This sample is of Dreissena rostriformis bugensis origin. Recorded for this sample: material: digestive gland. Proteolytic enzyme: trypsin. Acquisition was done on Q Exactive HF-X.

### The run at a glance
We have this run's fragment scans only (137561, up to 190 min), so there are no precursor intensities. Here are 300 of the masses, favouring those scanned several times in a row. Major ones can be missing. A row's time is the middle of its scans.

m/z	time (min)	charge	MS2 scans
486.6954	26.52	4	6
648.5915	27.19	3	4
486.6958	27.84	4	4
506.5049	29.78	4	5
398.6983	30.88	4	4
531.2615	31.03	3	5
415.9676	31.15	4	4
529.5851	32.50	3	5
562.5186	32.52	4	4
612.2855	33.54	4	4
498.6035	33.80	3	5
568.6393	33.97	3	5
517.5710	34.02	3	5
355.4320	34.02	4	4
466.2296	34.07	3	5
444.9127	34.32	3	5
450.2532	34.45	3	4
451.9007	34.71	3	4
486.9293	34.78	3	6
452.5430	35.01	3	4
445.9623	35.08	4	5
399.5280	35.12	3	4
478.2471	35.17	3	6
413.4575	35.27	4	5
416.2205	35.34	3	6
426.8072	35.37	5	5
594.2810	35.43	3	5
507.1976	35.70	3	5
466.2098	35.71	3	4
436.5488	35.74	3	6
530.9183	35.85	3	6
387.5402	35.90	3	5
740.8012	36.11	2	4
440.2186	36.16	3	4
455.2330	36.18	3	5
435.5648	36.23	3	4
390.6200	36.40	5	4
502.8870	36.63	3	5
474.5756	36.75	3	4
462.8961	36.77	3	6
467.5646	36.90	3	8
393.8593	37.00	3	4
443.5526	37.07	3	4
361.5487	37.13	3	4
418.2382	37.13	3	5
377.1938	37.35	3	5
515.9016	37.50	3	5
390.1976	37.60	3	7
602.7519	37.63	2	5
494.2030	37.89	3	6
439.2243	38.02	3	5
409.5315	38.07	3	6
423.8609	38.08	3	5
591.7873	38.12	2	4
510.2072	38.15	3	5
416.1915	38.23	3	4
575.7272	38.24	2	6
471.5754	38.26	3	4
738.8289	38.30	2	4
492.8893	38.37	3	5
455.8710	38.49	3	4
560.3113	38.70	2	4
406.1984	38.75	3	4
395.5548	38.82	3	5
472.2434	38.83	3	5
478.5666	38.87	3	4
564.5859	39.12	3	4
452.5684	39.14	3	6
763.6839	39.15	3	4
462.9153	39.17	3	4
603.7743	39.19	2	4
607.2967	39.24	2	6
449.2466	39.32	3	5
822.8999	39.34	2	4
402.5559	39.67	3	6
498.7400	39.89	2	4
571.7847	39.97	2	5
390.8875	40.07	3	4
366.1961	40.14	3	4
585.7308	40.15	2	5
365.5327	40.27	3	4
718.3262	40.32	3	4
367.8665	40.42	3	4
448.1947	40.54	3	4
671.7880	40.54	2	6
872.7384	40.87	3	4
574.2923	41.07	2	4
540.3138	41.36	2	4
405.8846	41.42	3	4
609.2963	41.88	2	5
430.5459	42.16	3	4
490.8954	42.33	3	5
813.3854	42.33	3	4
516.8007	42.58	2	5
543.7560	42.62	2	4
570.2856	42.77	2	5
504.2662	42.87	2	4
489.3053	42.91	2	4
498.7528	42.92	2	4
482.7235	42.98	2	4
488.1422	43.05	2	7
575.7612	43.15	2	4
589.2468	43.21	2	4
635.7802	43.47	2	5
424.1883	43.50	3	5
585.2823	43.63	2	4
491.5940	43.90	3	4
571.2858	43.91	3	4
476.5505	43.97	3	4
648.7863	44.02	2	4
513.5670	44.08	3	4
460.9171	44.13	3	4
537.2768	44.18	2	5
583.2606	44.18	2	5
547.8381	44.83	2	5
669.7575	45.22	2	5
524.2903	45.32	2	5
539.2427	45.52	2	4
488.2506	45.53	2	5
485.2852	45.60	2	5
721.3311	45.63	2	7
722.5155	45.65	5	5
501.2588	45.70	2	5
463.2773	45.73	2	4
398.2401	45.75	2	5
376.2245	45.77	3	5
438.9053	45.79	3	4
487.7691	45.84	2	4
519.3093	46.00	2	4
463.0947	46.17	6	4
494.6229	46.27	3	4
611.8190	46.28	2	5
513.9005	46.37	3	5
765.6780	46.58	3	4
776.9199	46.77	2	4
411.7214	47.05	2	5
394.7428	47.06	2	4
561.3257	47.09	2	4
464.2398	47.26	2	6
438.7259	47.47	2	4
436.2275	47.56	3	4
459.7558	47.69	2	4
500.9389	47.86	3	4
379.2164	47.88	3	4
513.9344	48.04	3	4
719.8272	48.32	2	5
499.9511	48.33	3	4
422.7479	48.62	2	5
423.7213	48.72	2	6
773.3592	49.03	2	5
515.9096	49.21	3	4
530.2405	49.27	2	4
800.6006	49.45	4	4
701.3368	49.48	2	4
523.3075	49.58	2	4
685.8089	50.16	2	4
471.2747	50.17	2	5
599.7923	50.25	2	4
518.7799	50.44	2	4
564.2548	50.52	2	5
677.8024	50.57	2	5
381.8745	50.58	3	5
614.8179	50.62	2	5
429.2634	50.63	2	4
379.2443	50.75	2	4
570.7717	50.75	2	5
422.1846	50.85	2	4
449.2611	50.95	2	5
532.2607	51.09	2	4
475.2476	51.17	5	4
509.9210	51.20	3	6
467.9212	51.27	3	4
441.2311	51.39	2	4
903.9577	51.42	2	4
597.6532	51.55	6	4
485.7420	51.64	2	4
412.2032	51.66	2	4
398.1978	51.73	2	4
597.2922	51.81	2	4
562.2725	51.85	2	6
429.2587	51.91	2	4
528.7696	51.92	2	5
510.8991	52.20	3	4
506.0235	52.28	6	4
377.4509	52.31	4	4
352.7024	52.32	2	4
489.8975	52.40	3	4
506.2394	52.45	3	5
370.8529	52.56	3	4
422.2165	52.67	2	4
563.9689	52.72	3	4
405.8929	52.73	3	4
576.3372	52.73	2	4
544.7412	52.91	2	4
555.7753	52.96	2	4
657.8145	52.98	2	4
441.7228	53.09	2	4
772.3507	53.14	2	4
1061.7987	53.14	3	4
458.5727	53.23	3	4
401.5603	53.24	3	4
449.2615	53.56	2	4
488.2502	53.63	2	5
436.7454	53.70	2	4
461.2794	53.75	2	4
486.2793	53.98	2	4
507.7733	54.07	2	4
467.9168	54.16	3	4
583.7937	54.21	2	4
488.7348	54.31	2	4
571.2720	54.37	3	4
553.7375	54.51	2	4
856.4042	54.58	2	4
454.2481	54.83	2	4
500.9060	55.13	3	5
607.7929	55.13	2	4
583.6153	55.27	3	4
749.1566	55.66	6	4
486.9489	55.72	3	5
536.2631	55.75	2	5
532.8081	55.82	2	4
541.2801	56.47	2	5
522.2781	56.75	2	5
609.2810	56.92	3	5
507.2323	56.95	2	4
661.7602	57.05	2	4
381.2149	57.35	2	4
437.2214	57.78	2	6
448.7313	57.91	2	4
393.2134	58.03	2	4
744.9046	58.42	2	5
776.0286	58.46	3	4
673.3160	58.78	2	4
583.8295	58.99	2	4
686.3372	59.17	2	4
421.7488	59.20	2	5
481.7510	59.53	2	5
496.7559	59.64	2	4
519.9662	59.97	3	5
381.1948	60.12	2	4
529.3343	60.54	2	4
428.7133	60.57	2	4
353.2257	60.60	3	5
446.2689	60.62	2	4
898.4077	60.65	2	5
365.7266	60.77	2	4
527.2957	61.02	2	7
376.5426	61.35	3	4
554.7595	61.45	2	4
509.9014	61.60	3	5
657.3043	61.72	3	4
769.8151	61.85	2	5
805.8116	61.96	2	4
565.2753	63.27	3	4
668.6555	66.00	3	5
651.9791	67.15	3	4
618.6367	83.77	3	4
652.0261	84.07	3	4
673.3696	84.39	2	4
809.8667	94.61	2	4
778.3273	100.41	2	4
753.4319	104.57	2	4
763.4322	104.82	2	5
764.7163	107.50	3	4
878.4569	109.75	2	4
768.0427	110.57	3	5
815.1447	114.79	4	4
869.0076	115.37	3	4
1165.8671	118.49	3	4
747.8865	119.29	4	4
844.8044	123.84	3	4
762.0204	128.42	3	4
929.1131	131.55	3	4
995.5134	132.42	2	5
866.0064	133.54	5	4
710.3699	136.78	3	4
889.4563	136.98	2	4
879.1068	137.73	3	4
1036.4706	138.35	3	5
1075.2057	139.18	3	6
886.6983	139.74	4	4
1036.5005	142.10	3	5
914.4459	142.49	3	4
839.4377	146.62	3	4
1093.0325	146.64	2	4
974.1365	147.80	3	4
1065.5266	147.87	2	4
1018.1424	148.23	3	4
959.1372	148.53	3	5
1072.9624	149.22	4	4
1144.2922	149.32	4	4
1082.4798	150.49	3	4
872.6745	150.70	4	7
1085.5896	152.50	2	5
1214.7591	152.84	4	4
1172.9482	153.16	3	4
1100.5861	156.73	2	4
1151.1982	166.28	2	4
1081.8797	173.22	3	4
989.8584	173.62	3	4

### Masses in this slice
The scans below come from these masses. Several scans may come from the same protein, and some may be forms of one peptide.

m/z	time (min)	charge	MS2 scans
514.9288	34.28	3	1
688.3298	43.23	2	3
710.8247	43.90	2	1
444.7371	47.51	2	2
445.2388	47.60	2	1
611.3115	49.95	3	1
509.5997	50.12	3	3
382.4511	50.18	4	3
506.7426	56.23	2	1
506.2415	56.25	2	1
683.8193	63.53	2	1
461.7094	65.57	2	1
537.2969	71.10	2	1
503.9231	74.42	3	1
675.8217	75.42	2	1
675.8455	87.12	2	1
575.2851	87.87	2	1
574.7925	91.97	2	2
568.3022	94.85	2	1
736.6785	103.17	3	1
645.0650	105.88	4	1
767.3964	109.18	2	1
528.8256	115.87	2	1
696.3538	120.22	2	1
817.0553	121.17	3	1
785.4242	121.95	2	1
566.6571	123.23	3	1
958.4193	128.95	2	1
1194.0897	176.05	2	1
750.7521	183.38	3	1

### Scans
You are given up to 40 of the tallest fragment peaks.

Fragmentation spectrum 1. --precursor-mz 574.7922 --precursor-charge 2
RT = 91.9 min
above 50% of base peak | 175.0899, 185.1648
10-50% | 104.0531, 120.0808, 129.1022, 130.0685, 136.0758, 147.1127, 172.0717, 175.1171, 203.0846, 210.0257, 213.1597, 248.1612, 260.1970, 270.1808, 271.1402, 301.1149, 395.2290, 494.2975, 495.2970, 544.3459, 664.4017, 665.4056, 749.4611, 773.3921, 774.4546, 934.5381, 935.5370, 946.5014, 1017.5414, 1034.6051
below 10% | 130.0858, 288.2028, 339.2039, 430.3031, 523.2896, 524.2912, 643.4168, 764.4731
Identified fragments:
* 147.1127 = y1 +K
* 260.1970 = y2 +L
* 430.3031 = y4 +GL
* 544.3459 = y5 +N
* 643.4168 = y6 +V
* 774.4546 = y7 +M
* 946.5014 = y9 +GD
* 1017.5414 = y10 +A
* 203.0846 = b2 +MA
* 129.1022 = y1-H2O
* 130.0858 = y1-NH3
* 175.0899 = a2
* 271.1402 = int VNG
* 104.0531 = imm M
Best hit: MAGDMVNGLLK
Conf.: firm

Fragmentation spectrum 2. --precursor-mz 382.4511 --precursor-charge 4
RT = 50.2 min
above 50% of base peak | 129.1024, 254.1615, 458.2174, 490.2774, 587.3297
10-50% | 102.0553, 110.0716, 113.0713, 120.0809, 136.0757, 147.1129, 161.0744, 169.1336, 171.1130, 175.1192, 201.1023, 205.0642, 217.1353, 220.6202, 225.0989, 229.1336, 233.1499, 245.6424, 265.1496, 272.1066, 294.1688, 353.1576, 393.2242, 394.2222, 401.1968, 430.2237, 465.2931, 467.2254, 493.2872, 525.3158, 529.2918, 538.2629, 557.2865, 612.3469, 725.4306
Identified fragments:
* 147.1129 = y1 +K
* 525.3158 = y4 +HQL
* 612.3469 = y5 +S
* 725.4306 = y6 +L
* 129.1024 = y1-H2O
* 272.1066 = b2-NH3
* 102.0553 = imm E
* 110.0716 = imm H
Best hit: C[Carbamidomethyl]KPVEGMLSHQLK
Conf.: good

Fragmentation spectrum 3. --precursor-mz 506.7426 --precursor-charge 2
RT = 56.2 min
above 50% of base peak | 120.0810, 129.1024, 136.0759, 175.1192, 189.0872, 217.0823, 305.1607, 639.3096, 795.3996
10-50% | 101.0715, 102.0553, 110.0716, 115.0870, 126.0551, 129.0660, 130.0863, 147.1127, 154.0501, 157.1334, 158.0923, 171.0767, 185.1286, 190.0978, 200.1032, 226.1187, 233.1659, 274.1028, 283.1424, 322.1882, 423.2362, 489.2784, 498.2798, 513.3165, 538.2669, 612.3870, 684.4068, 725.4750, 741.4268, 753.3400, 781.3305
Identified fragments:
* 175.1192 = y1 +R
* 423.2362 = y3 +FT
* 538.2669 = y4 +D
* 639.3096 = y5 +T
* 795.3996 = y7 +GV
* 217.0823 = b2 +SE
* 274.1028 = b3 +G
* 158.0923 = y1-NH3
* 189.0872 = a2
* 102.0553 = imm E
* 120.0810 = imm F
Best hit: SEGVTDFTR at M+1
Conf.: firm

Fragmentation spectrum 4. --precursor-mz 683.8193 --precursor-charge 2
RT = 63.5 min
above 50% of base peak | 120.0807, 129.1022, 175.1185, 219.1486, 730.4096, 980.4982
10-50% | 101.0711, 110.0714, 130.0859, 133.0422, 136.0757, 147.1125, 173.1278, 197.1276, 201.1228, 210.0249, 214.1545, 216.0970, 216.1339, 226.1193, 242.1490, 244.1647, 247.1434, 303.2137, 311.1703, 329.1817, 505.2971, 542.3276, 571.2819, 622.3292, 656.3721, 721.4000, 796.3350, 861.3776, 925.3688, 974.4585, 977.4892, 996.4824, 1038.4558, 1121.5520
Identified fragments:
* 147.1125 = y1 +K
* 796.3350 = y6
* 925.3688 = y7 +E
* 1038.4558 = y8 +L
* 201.1228 = b2 +LS
* 329.1817 = b3 +Q
* 129.1022 = y1-H2O
* 130.0859 = y1-NH3
* 861.3776 = y7-CH4SO
* 974.4585 = y8-CH4SO
* 311.1703 = b3-H2O
* 173.1278 = a2
* 101.0711 = imm Q
* 133.0422 = imm C(cam)
Best hit: LSQLEC[Carbamidomethyl]IDM[Oxidation]NK
Conf.: firm

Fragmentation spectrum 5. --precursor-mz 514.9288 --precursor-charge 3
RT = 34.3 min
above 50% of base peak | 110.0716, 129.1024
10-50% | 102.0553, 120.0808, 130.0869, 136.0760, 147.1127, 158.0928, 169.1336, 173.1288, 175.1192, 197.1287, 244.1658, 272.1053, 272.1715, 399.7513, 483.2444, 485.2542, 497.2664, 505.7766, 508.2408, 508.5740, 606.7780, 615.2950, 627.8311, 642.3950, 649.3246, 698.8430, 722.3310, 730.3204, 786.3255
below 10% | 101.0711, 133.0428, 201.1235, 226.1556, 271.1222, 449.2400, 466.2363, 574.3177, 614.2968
Identified fragments:
* 147.1127 = y1 +K
* 627.8311 = y11++
* 485.2542 = b4
* 614.2968 = b5 +E
* 698.8430 = b12++
* 129.1024 = y1-H2O
* 130.0869 = y1-NH3
* 271.1222 = b2-H2O
* 272.1053 = b2-NH3
* 133.0428 = a1
* 101.0711 = imm Q
* 102.0553 = imm E
* 110.0716 = imm H
Best hit: C[Carbamidomethyl]KPVEGM[Oxidation]LSHQLK
Conf.: good

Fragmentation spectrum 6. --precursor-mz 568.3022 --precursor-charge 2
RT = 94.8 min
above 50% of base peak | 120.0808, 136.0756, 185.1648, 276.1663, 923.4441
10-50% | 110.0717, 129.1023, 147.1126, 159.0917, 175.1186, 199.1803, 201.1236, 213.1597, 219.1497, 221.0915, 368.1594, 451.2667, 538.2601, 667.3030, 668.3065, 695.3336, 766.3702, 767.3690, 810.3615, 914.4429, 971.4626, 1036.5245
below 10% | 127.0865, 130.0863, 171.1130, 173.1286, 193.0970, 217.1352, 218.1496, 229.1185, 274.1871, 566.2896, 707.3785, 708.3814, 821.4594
Identified fragments:
* 175.1186 = y1 +R
* 451.2667 = y3 +YL
* 566.2896 = y4 +D
* 695.3336 = y5 +E
* 810.3615 = y6 +D
* 923.4441 = y7 +L
* 1036.5245 = y8 +L
* 213.1597 = b2 +VL
* 185.1648 = a2
* 201.1236 = int LD-CO
* 229.1185 = int LD
* 136.0756 = imm Y
Best hit: VLLDEDYLR
Conf.: firm

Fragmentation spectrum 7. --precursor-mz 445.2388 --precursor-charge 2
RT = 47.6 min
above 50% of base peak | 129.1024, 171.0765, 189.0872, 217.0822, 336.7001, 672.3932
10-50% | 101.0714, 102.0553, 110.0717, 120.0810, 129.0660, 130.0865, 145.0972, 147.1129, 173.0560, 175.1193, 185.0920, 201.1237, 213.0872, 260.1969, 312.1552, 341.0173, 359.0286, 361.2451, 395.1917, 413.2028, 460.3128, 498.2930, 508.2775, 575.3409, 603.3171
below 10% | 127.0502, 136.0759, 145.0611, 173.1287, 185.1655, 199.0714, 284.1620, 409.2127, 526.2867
Identified fragments:
* 147.1129 = y1 +K
* 260.1969 = y2 +L
* 361.2451 = y3 +T
* 460.3128 = y4 +V
* 575.3409 = y5 +D
* 672.3932 = y6 +P
* 336.7001 = y6++
* 217.0822 = b2 +TD
* 129.1024 = y1-H2O
* 130.0865 = y1-NH3
* 199.0714 = b2-H2O
* 189.0872 = a2
* 173.1287 = int VT-CO
* 185.0920 = int DP-CO
* 201.1237 = int VT
* 213.0872 = int DP
* 312.1552 = int PDV
* 413.2028 = int PDVT
* 526.2867 = int PDVTL
Best hit: TDPDVTLK at M+1
Conf.: firm

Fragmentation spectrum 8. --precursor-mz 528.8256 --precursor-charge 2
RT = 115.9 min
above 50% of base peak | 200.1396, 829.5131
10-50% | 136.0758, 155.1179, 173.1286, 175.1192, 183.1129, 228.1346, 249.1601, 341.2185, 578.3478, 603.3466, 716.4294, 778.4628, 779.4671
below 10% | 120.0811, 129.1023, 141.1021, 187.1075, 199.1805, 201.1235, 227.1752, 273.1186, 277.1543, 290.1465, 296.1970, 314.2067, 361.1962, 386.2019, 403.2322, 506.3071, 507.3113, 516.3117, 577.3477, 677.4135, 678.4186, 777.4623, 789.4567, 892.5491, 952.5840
Identified fragments:
* 175.1192 = y1 +R
* 290.1465 = y2 +D
* 403.2322 = y3 +I
* 516.3117 = y4 +L
* 603.3466 = y5 +S
* 716.4294 = y6 +I
* 829.5131 = y7 +I
* 228.1346 = b2 +NI
* 341.2185 = b3 +I
* 273.1186 = y2-NH3
* 386.2019 = y3-NH3
* 200.1396 = a2
* 173.1286 = int IS-CO
* 183.1129 = int IS-H2O
* 199.1805 = int II-CO
* 201.1235 = int IS
* 227.1752 = int II
* 296.1970 = int IIS-H2O
* 314.2067 = int IIS
Best hit: NIIISLIDR
Conf.: firm

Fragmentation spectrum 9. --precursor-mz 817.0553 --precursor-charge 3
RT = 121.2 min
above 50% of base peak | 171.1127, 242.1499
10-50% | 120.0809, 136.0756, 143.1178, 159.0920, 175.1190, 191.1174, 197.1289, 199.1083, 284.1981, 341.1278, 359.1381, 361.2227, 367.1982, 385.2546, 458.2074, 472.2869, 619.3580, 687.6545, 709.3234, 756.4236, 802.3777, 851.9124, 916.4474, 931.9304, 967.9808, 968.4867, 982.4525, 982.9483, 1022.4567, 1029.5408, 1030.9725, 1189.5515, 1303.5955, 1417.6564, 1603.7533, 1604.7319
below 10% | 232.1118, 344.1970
Identified fragments:
* 175.1190 = y1 +R
* 385.2546 = y3 +PL
* 472.2869 = y4 +S
* 619.3580 = y5 +F
* 756.4236 = y6 +H
* 916.4474 = y7 +C[Carbamidomethyl]
* 1029.5408 = y8 +I
* 1189.5515 = y9 +C[Carbamidomethyl]
* 1303.5955 = y10 +N
* 1417.6564 = y11 +N
* 709.3234 = y11++
* 1603.7533 = y13 +SV
* 802.3777 = y13++
* 851.9124 = y14++ +V
* 931.9304 = y15++ +C[Carbamidomethyl]
* 982.4525 = y16++ +T
* 1030.9725 = y17++ +P
* 171.1127 = b2 +GI
* 242.1499 = b3 +A
* 1022.4567 = y17-NH3++
* 143.1178 = a2
* 199.1083 = int PT
* 341.1278 = int PTC[Carbamidomethyl]-H2O
* 359.1381 = int PTC[Carbamidomethyl]
* 458.2074 = int PTC[Carbamidomethyl]V
* 120.0809 = imm F
* 982.9483 = y16++ M+1
Best hit: GIAFPTC[Carbamidomethyl]VSVNNC[Carbamidomethyl]IC[Carbamidomethyl]HFSPLR
Conf.: firm

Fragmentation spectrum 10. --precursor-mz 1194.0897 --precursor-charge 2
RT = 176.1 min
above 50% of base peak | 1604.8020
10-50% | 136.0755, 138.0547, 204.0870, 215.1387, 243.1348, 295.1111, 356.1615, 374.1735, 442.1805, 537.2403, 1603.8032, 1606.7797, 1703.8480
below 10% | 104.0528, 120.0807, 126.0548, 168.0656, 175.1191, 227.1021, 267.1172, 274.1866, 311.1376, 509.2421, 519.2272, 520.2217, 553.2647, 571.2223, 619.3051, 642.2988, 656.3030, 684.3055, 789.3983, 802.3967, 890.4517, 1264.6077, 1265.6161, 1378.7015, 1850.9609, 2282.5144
Identified fragments: no ion series assigned
Best hit: unidentified
Several fragments fit a peptide of similar m/z: EIMYFVPELC[Carbamidomethyl]TLTGLSEEVR, 2+, precursor 1193.59. Ions: y1 175.1191, b2 243.1348, y2 274.1866, b3 374.1735, b4 537.2403, y5 619.3051, b5 684.3055, y8 890.4517, y14 1603.8032

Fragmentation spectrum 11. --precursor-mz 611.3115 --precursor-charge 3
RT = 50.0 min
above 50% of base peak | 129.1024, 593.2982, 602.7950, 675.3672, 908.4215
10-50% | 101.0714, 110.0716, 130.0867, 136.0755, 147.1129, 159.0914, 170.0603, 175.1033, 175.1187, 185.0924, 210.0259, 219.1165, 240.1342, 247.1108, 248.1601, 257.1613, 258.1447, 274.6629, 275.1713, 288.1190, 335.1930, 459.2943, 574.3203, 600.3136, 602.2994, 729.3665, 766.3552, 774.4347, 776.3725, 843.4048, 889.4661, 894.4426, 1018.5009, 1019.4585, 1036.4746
Identified fragments:
* 147.1129 = y1 +K
* 275.1713 = y2 +Q
* 459.2943 = y4 +AI
* 574.3203 = y5 +D
* 675.3672 = y6 +T
* 774.4347 = y7 +V
* 247.1108 = b2 +M[Oxidation]V
* 600.3136 = b6
* 729.3665 = b7 +E
* 843.4048 = b8 +N
* 129.1024 = y1-H2O
* 130.0867 = y1-NH3
* 257.1613 = y2-H2O
* 258.1447 = y2-NH3
* 219.1165 = a2
* 288.1190 = int TDA
* 101.0714 = imm Q
Best hit: M[Oxidation]VKPGAENNTVTDAIQK
Conf.: firm

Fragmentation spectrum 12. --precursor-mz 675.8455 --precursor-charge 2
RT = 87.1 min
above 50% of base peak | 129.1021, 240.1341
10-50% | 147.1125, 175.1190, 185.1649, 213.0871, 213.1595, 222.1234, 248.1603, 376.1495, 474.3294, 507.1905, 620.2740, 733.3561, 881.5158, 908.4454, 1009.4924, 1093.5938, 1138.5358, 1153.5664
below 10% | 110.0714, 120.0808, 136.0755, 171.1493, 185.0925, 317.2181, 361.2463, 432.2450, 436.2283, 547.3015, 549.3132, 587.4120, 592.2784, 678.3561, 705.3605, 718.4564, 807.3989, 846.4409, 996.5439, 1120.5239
Identified fragments:
* 175.1190 = y1 +R
* 436.2283 = y3 +FN
* 549.3132 = y4 +I
* 678.3561 = y5 +E
* 807.3989 = y6 +E
* 908.4454 = y7 +T
* 1009.4924 = y8 +T
* 1138.5358 = y9 +E
* 213.1595 = b2 +VL
* 1120.5239 = y9-H2O
* 185.1649 = a2
* 120.0808 = imm F
Best hit: VLETTEEIFNR
Conf.: firm

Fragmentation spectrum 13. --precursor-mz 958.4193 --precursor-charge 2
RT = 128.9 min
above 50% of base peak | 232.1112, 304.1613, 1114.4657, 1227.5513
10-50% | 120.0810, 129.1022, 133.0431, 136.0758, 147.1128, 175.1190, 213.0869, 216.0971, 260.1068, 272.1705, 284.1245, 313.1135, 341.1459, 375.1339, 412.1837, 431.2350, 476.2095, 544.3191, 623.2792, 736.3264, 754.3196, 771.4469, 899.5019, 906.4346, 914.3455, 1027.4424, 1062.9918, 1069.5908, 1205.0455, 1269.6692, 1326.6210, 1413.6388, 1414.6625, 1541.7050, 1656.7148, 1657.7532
Identified fragments: no ion series assigned
Best hit: no reliable match

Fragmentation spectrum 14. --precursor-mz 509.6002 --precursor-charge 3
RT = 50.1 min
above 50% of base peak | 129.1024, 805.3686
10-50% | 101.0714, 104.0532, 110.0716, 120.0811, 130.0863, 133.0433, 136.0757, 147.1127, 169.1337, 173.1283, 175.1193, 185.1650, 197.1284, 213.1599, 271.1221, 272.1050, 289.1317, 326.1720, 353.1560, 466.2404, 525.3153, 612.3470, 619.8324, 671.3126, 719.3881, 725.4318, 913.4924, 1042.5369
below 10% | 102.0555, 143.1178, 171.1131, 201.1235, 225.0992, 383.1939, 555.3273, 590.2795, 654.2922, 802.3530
The same neutral mass as scan 2, at another charge and at about the same time. Shared peaks include scan 2's y1, y4, y5 and y6.
Identified fragments:
* 147.1127 = y1 +K
* 525.3153 = y4 +HQL
* 612.3470 = y5 +S
* 725.4318 = y6 +L
* 913.4924 = y8 +GM
* 1042.5369 = y9 +E
* 619.8324 = y11++ +PV
* 289.1317 = b2 +C[Carbamidomethyl]K
* 671.3126 = b6
* 802.3530 = b7 +M
* 129.1024 = y1-H2O
* 130.0863 = y1-NH3
* 271.1221 = b2-H2O
* 272.1050 = b2-NH3
* 654.2922 = b6-NH3
* 133.0433 = a1
* 326.1720 = int PVE
* 353.1560 = int SHQ
* 383.1939 = int PVEG
* 466.2404 = int LSHQ
* 101.0714 = imm Q
* 102.0555 = imm E
* 104.0532 = imm M
* 110.0716 = imm H
Best hit: C[Carbamidomethyl]KPVEGMLSHQLK
Conf.: firm

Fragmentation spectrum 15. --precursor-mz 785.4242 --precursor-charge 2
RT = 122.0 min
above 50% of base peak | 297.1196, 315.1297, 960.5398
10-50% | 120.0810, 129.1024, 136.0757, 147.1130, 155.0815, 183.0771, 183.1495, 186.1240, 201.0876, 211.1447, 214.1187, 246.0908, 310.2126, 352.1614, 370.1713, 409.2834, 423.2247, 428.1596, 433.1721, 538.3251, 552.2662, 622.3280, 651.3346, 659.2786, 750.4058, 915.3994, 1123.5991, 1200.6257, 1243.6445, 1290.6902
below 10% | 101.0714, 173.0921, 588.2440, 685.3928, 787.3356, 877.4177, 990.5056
Identified fragments:
* 877.4177 = y7
* 990.5056 = y8 +L
* 1243.6445 = y11 +PGV
* 622.3280 = y11++
* 214.1187 = b2 +NV
* 186.1240 = a2
* 101.0714 = imm Q
Best hit: NVLPGVLEQVVSC[Carbamidomethyl]R
Conf.: good

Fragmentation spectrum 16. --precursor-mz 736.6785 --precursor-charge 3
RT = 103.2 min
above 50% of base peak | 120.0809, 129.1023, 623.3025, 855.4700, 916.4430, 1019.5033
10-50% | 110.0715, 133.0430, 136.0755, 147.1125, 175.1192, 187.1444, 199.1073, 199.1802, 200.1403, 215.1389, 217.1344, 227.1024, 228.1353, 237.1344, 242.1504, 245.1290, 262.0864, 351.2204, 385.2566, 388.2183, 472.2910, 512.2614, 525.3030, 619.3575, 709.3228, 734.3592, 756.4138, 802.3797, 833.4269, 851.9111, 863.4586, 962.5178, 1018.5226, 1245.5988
Against scan 9, the neutral mass is about 241.13 Da lighter. Shared peaks include that scan's y3, y4, y5, y6, y7, y11++, y13++ and y14++.
Identified fragments:
* 175.1192 = y1 +R
* 385.2566 = y3 +PL
* 472.2910 = y4 +S
* 619.3575 = y5 +F
* 756.4138 = y6 +H
* 916.4430 = y7 +C[Carbamidomethyl]
* 709.3228 = y11++
* 802.3797 = y13++ +SV
* 851.9111 = y14++ +V
* 245.1290 = b2 +FP
* 228.1353 = y4-NH3++
* 217.1344 = a2
* 110.0715 = imm H
* 120.0809 = imm F
* 133.0430 = imm C(cam)
Best hit: FPTC[Carbamidomethyl]VSVNNC[Carbamidomethyl]IC[Carbamidomethyl]HFSPLR
Conf.: firm

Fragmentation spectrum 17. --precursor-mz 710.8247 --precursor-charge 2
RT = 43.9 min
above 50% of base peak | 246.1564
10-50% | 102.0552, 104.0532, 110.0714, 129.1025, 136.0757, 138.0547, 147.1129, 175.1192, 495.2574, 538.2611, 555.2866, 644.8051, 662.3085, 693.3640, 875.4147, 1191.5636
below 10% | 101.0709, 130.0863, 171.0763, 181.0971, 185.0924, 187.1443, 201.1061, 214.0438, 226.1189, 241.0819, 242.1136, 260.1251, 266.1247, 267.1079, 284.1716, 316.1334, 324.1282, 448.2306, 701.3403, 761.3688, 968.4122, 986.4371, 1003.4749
Identified fragments:
* 147.1129 = y1 +K
* 662.3085 = y5
* 761.3688 = y6 +V
* 875.4147 = y7 +N
* 1003.4749 = y8 +Q
* 1191.5636 = y10 +ST
* 644.8051 = y11++ +P
* 316.1334 = b3 +MPS
* 129.1025 = y1-H2O
* 130.0863 = y1-NH3
* 986.4371 = y8-NH3
* 201.1061 = a2
* 101.0709 = imm Q
* 102.0552 = imm E
* 104.0532 = imm M
Best hit: MPSTQNVEEQEK at M+1
Conf.: firm

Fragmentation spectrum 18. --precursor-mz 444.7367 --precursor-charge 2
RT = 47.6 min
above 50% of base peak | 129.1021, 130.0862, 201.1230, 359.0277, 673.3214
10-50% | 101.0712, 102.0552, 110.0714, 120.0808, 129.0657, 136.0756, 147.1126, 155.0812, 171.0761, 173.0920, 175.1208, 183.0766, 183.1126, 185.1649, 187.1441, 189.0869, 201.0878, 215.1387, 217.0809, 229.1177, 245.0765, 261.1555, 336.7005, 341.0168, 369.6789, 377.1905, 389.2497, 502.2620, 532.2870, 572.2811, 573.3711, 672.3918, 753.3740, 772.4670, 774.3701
Identified fragments: no ion series assigned
Best hit: no reliable match

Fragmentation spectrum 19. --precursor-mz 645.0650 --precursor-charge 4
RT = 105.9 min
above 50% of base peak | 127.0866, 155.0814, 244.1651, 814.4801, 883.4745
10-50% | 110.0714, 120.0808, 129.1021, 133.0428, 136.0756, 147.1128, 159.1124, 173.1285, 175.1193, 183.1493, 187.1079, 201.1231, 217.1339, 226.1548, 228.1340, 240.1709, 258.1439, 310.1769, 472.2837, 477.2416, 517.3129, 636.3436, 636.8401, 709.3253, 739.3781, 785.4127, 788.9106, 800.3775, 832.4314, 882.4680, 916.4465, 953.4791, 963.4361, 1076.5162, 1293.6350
Relative to scan 9, the neutral mass is about 128.09 Da heavier. Shared peaks include scan 9's y1, y4, y7 and y11++.
Identified fragments:
* 175.1193 = y1 +R
* 472.2837 = y4 +SPL
* 310.1769 = y5++ +F
* 916.4465 = y7 +C[Carbamidomethyl]H
* 709.3253 = y11++
* 517.3129 = b5
* 228.1340 = y4-NH3++
* 739.3781 = y6-NH3
* 110.0714 = imm H
* 120.0808 = imm F
* 133.0428 = imm C(cam)
Best hit: KGIAFPTC[Carbamidomethyl]VSVNNC[Carbamidomethyl]IC[Carbamidomethyl]HFSPLR
Conf.: good

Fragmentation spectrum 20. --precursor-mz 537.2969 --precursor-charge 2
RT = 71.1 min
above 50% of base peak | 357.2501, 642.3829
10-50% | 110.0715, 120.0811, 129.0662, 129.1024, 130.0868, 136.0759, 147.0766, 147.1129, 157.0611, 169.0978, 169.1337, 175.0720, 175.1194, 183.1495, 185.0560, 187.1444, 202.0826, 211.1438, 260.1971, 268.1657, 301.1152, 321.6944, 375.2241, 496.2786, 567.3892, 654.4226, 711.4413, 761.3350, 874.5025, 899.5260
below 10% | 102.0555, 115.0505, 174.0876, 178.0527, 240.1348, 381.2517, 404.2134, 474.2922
Identified fragments:
* 147.1129 = y1 +K
* 375.2241 = y3 +LD
* 474.2922 = y4 +V
* 642.3829 = y6 +PA
* 321.6944 = y6++
* 899.5260 = y9 +SGI
* 175.0720 = b2 +SS
* 129.1024 = y1-H2O
* 130.0868 = y1-NH3
* 157.0611 = b2-H2O
* 301.1152 = b4-H2O
* 147.0766 = a2
* 268.1657 = int GIP
* 381.2517 = int IPAV
* 496.2786 = int PAVLD
Best hit: SSSGIPAVLDK
Conf.: firm

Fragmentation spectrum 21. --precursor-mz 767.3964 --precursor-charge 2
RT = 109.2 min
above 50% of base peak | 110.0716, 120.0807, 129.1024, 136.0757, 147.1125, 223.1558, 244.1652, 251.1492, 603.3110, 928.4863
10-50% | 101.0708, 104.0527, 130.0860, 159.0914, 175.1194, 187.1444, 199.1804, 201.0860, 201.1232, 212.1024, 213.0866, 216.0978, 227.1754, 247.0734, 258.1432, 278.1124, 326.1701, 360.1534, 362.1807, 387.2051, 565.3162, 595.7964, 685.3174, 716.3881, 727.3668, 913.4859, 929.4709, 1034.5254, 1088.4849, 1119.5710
Identified fragments:
* 147.1125 = y1 +K
* 251.1492 = b2 +HL
* 129.1024 = y1-H2O
* 130.0860 = y1-NH3
* 258.1432 = y2-NH3
* 362.1807 = b3-H2O
* 223.1558 = a2
* 101.0708 = imm Q
* 110.0716 = imm H
* 120.0807 = imm F
* 136.0757 = imm Y
Best hit: HLELYLVDEFQK
Conf.: tentative

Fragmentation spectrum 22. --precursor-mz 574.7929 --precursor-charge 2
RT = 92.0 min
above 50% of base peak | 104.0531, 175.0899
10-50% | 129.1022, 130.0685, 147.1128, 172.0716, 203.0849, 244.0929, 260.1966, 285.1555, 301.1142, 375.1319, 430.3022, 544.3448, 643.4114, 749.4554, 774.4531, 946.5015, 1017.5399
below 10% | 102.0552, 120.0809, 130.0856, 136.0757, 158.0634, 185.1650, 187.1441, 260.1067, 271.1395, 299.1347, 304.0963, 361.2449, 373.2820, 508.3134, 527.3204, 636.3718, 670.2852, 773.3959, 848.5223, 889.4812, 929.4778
Same precursor as scan 1 and at about the same time. The peaks in common include scan 1's y1, y2, y4, y5, y6, y7, y9 and y10.
Identified fragments:
* 147.1128 = y1 +K
* 260.1966 = y2 +L
* 373.2820 = y3 +L
* 430.3022 = y4 +G
* 544.3448 = y5 +N
* 643.4114 = y6 +V
* 774.4531 = y7 +M
* 889.4812 = y8 +D
* 946.5015 = y9 +G
* 1017.5399 = y10 +A
* 203.0849 = b2 +MA
* 260.1067 = b3 +G
* 375.1319 = b4 +D
* 129.1022 = y1-H2O
* 130.0856 = y1-NH3
* 527.3204 = y5-NH3
* 929.4778 = y9-NH3
* 175.0899 = a2
* 172.0716 = int NG
* 244.0929 = int AGD
* 271.1395 = int VNG
* 285.1555 = int NGL
* 304.0963 = int GDM
* 104.0531 = imm M
Best hit: MAGDMVNGLLK
Conf.: firm

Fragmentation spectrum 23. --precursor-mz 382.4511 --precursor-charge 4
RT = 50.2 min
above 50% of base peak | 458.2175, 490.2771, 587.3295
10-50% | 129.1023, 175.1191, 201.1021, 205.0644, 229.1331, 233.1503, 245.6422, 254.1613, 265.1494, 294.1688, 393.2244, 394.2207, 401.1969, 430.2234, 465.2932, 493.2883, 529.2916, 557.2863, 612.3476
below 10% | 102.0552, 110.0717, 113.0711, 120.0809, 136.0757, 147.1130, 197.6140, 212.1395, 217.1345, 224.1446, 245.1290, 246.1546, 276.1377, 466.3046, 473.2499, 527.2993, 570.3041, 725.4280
Same precursor as scan 2 and at about the same time. Recurring here: scan 2's y1, y5 and y6.
Identified fragments:
* 147.1130 = y1 +K
* 612.3476 = y5
* 725.4280 = y6 +L
* 458.2175 = b8++
* 129.1023 = y1-H2O
* 102.0552 = imm E
* 110.0717 = imm H
Best hit: C[Carbamidomethyl]KPVEGMLSHQLK
Conf.: good

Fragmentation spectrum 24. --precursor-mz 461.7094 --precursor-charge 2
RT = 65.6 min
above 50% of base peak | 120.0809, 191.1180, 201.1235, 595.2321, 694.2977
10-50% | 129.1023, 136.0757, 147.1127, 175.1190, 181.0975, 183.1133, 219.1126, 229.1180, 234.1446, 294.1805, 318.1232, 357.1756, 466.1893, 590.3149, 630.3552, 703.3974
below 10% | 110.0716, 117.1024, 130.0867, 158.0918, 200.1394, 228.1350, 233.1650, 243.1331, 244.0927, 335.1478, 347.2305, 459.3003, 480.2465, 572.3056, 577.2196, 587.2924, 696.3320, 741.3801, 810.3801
Identified fragments:
* 175.1190 = y1 +R
* 335.1478 = y2 +C[Carbamidomethyl]
* 466.1893 = y3 +M
* 595.2321 = y4 +E
* 694.2977 = y5 +V
* 229.1180 = b2 +DL
* 158.0918 = y1-NH3
* 318.1232 = y2-NH3
* 577.2196 = y4-H2O
* 201.1235 = a2
Best hit: DLVEMC[Carbamidomethyl]R
Conf.: firm

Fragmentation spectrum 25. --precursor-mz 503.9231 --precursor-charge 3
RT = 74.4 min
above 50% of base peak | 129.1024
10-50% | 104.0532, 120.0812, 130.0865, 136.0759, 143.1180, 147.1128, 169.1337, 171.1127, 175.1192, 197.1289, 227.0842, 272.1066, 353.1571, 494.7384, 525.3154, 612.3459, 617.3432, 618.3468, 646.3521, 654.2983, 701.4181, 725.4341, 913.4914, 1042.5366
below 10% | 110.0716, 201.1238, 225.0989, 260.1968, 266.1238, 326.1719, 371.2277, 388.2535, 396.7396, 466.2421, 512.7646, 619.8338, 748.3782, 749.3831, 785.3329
Against scan 2, this peptide measures about 17.03 Da lighter. Shared peaks include scan 2's y1, y4, y5 and y6.
Identified fragments:
* 147.1128 = y1 +K
* 260.1968 = y2 +L
* 388.2535 = y3 +Q
* 525.3154 = y4 +H
* 612.3459 = y5 +S
* 725.4341 = y6 +L
* 913.4914 = y8 +GM
* 1042.5366 = y9 +E
* 619.8338 = y11++ +PV
* 272.1066 = b2 +C[Pyro-carbamidomethyl]K
* 654.2983 = b6
* 785.3329 = b7 +M
* 129.1024 = y1-H2O
* 130.0865 = y1-NH3
* 371.2277 = y3-NH3
* 512.7646 = y9-H2O++
* 326.1719 = int PVE
* 353.1571 = int SHQ
* 466.2421 = int LSHQ
* 104.0532 = imm M
* 110.0716 = imm H
Best hit: C[Pyro-carbamidomethyl]KPVEGMLSHQLK
Conf.: fair

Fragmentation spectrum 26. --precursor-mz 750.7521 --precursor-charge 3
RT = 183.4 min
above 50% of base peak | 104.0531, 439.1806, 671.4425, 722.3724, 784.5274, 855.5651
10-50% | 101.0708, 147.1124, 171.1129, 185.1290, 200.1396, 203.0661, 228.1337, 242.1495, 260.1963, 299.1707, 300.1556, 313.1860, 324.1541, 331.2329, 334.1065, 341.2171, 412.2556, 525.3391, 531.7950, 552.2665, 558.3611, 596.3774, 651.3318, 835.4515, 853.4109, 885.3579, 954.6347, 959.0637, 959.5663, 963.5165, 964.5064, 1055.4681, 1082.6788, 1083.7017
Identified fragments:
* 147.1124 = y1 +K
* 260.1963 = y2 +L
* 331.2329 = y3 +A
* 558.3611 = y5 +NL
* 671.4425 = y6 +I
* 784.5274 = y7 +L
* 855.5651 = y8 +A
* 954.6347 = y9 +V
* 959.0637 = y18++
* 203.0661 = b2 +SD
* 334.1065 = b3 +M
* 885.3579 = b8
* 1055.4681 = b10 +VA
* 171.1129 = int VA
* 185.1290 = int AL
* 200.1396 = int QV-CO
* 228.1337 = int QV
* 242.1495 = int LQ
* 299.1707 = int QVA
* 313.1860 = int ALQ
* 324.1541 = int PPE
* 341.2171 = int LQV
* 412.2556 = int VALQ
* 439.1806 = int PPED
* 552.2665 = int PPEDI
* 651.3318 = int PPEDIV
* 101.0708 = imm Q
* 104.0531 = imm M
* 959.5663 = y18++ M+1
Best hit: SDMPPEDIVALQVALINLALK
Conf.: firm

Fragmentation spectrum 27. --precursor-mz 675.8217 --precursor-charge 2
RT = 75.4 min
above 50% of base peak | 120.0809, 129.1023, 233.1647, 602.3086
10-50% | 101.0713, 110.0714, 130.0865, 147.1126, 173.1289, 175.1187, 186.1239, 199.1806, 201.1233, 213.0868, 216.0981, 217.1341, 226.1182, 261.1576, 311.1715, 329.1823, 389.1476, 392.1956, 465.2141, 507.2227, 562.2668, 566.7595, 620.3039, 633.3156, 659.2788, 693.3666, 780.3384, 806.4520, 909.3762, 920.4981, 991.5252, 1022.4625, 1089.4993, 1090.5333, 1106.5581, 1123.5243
Compared with scan 4, this peptide measures about 16.00 Da lighter. Recurring here: that scan's b2, b3 and y1. Moved by the same mass: that scan's y6 to 780.3384, y7 to 909.3762, y8 to 1022.4625.
Identified fragments:
* 147.1126 = y1 +K
* 261.1576 = y2 +N
* 392.1956 = y3 +M
* 507.2227 = y4 +D
* 620.3039 = y5 +I
* 780.3384 = y6 +C[Carbamidomethyl]
* 909.3762 = y7 +E
* 1022.4625 = y8 +L
* 201.1233 = b2 +LS
* 329.1823 = b3 +Q
* 129.1023 = y1-H2O
* 130.0865 = y1-NH3
* 566.7595 = y9-H2O++
* 311.1715 = b3-H2O
* 173.1289 = a2
* 389.1476 = int C[Carbamidomethyl]ID
* 101.0713 = imm Q
Best hit: LSQLEC[Carbamidomethyl]IDMNK
Conf.: firm
Probably co-isolated: FPDANLNEFRK, 2+, precursor 675.84. Ions: y5 693.3666, y6 806.4520, y7 920.4981, y8 991.5252, y9 1106.5581

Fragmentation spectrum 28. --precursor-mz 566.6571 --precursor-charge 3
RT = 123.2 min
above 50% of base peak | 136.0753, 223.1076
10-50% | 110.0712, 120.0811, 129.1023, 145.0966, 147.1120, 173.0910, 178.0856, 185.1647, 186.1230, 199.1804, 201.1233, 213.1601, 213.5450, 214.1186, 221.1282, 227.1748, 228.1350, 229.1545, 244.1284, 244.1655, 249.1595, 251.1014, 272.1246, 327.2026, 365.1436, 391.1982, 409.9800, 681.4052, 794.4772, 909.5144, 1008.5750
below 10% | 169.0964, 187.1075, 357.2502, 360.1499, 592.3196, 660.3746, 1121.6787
Identified fragments:
* 147.1120 = y1 +K
* 244.1655 = y4++ +LQV
* 681.4052 = y6 +GH
* 794.4772 = y7 +L
* 909.5144 = y8 +D
* 1008.5750 = y9 +V
* 1121.6787 = y10 +L
* 251.1014 = b2 +SY
* 365.1436 = b3 +N
* 129.1023 = y1-H2O
* 229.1545 = y2-NH3
* 223.1076 = a2
* 185.1647 = int VL-CO
* 186.1230 = int NV-CO
* 199.1804 = int LL-CO
* 213.1601 = int VL
* 214.1186 = int NV
* 227.1748 = int LL
* 228.1350 = int QV
* 327.2026 = int NVL
* 110.0712 = imm H
* 136.0753 = imm Y
Best hit: SYNVLLVDLGHLQVK
Conf.: firm

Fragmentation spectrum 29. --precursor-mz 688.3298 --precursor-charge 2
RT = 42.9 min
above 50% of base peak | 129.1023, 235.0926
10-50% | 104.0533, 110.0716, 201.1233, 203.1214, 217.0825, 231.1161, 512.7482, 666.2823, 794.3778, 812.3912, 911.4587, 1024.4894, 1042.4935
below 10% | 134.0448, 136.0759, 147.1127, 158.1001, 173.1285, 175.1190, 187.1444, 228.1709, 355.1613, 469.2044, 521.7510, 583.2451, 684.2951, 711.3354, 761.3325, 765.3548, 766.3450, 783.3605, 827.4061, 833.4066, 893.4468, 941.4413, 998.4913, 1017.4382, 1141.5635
Identified fragments:
* 134.0448 = y1 +D
* 235.0926 = y2 +T
* 1017.4382 = y10
* 231.1161 = b2 +MV
* 827.4061 = b8
* 941.4413 = b9 +N
* 1042.4935 = b10 +T
* 521.7510 = b10++
* 1141.5635 = b11 +V
* 217.0825 = y2-H2O
* 1024.4894 = b10-H2O
* 512.7482 = b10-H2O++
* 203.1214 = a2
* 173.1285 = int TV-CO
* 201.1233 = int TV
* 228.1709 = int VK
* 355.1613 = int PGAE
* 469.2044 = int PGAEN
* 583.2451 = int PGAENN
* 104.0533 = imm M
Best hit: MVKPGAENNTVTD
Conf.: firm

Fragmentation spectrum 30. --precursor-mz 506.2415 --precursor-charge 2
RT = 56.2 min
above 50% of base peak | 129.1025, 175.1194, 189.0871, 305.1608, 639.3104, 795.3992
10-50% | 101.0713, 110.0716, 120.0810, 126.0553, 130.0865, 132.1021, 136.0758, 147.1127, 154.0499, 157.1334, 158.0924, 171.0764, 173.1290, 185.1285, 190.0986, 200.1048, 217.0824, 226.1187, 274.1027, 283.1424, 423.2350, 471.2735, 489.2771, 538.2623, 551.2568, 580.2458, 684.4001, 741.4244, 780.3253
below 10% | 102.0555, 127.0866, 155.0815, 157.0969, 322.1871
Identified fragments:
* 175.1194 = y1 +R
* 423.2350 = y3 +FT
* 538.2623 = y4 +D
* 639.3104 = y5 +T
* 795.3992 = y7 +GV
* 217.0824 = b2 +SE
* 274.1027 = b3 +G
* 158.0924 = y1-NH3
* 189.0871 = a2
* 129.1025 = int GV-CO
* 157.0969 = int GV
* 102.0555 = imm E
* 120.0810 = imm F
Best hit: SEGVTDFTR
Conf.: firm

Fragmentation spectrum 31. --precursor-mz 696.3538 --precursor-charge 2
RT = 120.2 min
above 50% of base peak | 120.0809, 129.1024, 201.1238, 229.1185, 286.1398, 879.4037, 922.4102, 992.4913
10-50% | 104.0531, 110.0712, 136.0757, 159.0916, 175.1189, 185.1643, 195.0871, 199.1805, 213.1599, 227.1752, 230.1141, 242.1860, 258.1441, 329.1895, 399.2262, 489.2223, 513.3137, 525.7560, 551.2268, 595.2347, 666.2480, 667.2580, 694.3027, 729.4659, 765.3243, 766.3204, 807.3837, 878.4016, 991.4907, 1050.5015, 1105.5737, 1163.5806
Compared with scan 24, the neutral mass is about 469.29 Da heavier. Recurring here: scan 24's b2, y1, y4 and y5.
Identified fragments:
* 175.1189 = y1 +R
* 595.2347 = y4 +EMC[Carbamidomethyl]
* 694.3027 = y5 +V
* 807.3837 = y6 +L
* 922.4102 = y7 +D
* 1050.5015 = y8 +K
* 525.7560 = y8++
* 1163.5806 = y9 +L
* 229.1185 = b2 +DI
* 201.1238 = a2
* 104.0531 = imm M
Best hit: DILKDLVEMC[Carbamidomethyl]R
Conf.: firm

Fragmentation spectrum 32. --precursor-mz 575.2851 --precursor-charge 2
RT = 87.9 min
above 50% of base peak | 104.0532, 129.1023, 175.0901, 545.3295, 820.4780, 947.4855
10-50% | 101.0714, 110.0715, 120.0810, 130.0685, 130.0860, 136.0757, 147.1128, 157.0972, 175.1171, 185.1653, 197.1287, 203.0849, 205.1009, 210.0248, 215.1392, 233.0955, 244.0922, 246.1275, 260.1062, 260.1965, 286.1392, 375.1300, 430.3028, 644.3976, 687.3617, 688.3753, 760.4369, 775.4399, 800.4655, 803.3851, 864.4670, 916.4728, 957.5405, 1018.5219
Compared with scan 22, this peptide measures about 0.98 Da heavier. The peaks in common include that scan's b2, b3, b4, y1, y2 and y4. Moved by the same mass: scan 22's y5 to 545.3295, y6 to 644.3976, y7 to 775.4399, y9 to 947.4855, y10 to 1018.5219.
Identified fragments:
* 147.1128 = y1 +K
* 260.1965 = y2 +L
* 430.3028 = y4 +GL
* 545.3295 = y5 +N[Deamidated]
* 644.3976 = y6 +V
* 775.4399 = y7 +M
* 947.4855 = y9 +GD
* 1018.5219 = y10 +A
* 203.0849 = b2 +MA
* 260.1062 = b3 +G
* 375.1300 = b4 +D
* 129.1023 = y1-H2O
* 130.0860 = y1-NH3
* 175.0901 = a2
* 244.0922 = int AGD
* 286.1392 = int N[Deamidated]GL
* 104.0532 = imm M
Best hit: MAGDMVN[Deamidated]GLLK
Conf.: firm

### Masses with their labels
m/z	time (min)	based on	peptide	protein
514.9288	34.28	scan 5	C[Carbamidomethyl]KPVEGM[Oxidation]LSHQLK	Peptidase M24 domain-containing protein (A0A9D4M2N9)
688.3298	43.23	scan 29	MVKPGAENNTVTD	Peptidase M24 domain-containing protein (A0A9D4M2N9)
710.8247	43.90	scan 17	MPSTQNVEEQEK at M+1	Vacuolar protein sorting-associated protein 35 (A0A9D4L1Z8)
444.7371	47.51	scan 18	not assigned	-
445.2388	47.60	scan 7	TDPDVTLK at M+1	Peptidase M24 domain-containing protein (A0A9D4M2N9)
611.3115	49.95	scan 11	M[Oxidation]VKPGAENNTVTDAIQK	Peptidase M24 domain-containing protein (A0A9D4M2N9)
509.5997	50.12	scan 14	C[Carbamidomethyl]KPVEGMLSHQLK	Peptidase M24 domain-containing protein (A0A9D4M2N9)
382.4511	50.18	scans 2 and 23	C[Carbamidomethyl]KPVEGMLSHQLK	Peptidase M24 domain-containing protein (A0A9D4M2N9)
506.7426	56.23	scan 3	SEGVTDFTR at M+1	Uncharacterized protein (A0A9D4II46)
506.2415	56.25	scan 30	SEGVTDFTR	Uncharacterized protein (A0A9D4II46)
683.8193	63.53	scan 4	LSQLEC[Carbamidomethyl]IDM[Oxidation]NK	Vacuolar protein sorting-associated protein 35 (A0A9D4L1Z8)
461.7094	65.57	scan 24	DLVEMC[Carbamidomethyl]R	Vacuolar protein sorting-associated protein 35 (A0A9D4L1Z8)
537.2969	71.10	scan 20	SSSGIPAVLDK	Secreted protein (A0A9D4RF61)
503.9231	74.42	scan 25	C[Pyro-carbamidomethyl]KPVEGMLSHQLK (uncertain)	Peptidase M24 domain-containing protein (A0A9D4M2N9), if the peptide is right
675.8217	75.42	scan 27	LSQLEC[Carbamidomethyl]IDMNK	Vacuolar protein sorting-associated protein 35 (A0A9D4L1Z8)
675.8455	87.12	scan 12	VLETTEEIFNR	Vacuolar protein sorting-associated protein 35 (A0A9D4L1Z8)
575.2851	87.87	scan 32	MAGDMVN[Deamidated]GLLK	Peptidase M24 domain-containing protein (A0A9D4M2N9)
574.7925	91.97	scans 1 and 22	MAGDMVNGLLK	Peptidase M24 domain-containing protein (A0A9D4M2N9)
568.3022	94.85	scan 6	VLLDEDYLR	Uncharacterized protein (A0A9D4II46)
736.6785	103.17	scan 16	FPTC[Carbamidomethyl]VSVNNC[Carbamidomethyl]IC[Carbamidomethyl]HFSPLR	Peptidase M24 domain-containing protein (A0A9D4M2N9)
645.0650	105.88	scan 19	KGIAFPTC[Carbamidomethyl]VSVNNC[Carbamidomethyl]IC[Carbamidomethyl]HFSPLR	Peptidase M24 domain-containing protein (A0A9D4M2N9)
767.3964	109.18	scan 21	HLELYLVDEFQK (uncertain)	Vacuolar protein sorting-associated protein 35 (A0A9D4L1Z8), if the peptide is right
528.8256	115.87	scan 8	NIIISLIDR	Vacuolar protein sorting-associated protein 35 (A0A9D4L1Z8)
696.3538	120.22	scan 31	DILKDLVEMC[Carbamidomethyl]R	Vacuolar protein sorting-associated protein 35 (A0A9D4L1Z8)
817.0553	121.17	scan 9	GIAFPTC[Carbamidomethyl]VSVNNC[Carbamidomethyl]IC[Carbamidomethyl]HFSPLR	Peptidase M24 domain-containing protein (A0A9D4M2N9)
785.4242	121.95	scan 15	NVLPGVLEQVVSC[Carbamidomethyl]R	Vacuolar protein sorting-associated protein 35 (A0A9D4L1Z8)
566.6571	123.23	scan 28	SYNVLLVDLGHLQVK	Secreted protein (A0A9D4RF61)
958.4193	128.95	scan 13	not assigned	-
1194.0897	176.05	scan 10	not assigned	-
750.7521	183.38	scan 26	SDMPPEDIVALQVALINLALK	Vacuolar protein sorting-associated protein 35 (A0A9D4L1Z8)

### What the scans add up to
- Scans 1, 2, 5, 7, 9, 11, 14, 16, 19, 22, 23, 29 and 32: 8 peptides of Peptidase M24 domain-containing protein (DPMN_031729, A0A9D4M2N9, Dreissena polymorpha). These scans cover residues 22-32, 71-100, 155-171 and 178-190 of its 209 residues. Scan 25 may belong here too.
- Scans 3, 6 and 30: 2 peptides of Uncharacterized protein (DPMN_173963, A0A9D4II46, Dreissena polymorpha). These scans cover residues 14-31 of its 69 residues.
- Scans 4, 8, 12, 15, 17, 24, 26, 27 and 31: 8 peptides of Vacuolar protein sorting-associated protein 35 (DPMN_092292, A0A9D4L1Z8, Dreissena polymorpha). These scans cover residues 1-12, 126-136, 228-238, 242-255, 298-306, 341-361 and 373-383 of its 517 residues. Scan 21 may belong here too.
- Scans 20 and 28: 2 peptides of Secreted protein (DPMN_029105, A0A9D4RF61, Dreissena polymorpha). These scans cover residues 36-50 and 60-70 of its 88 residues.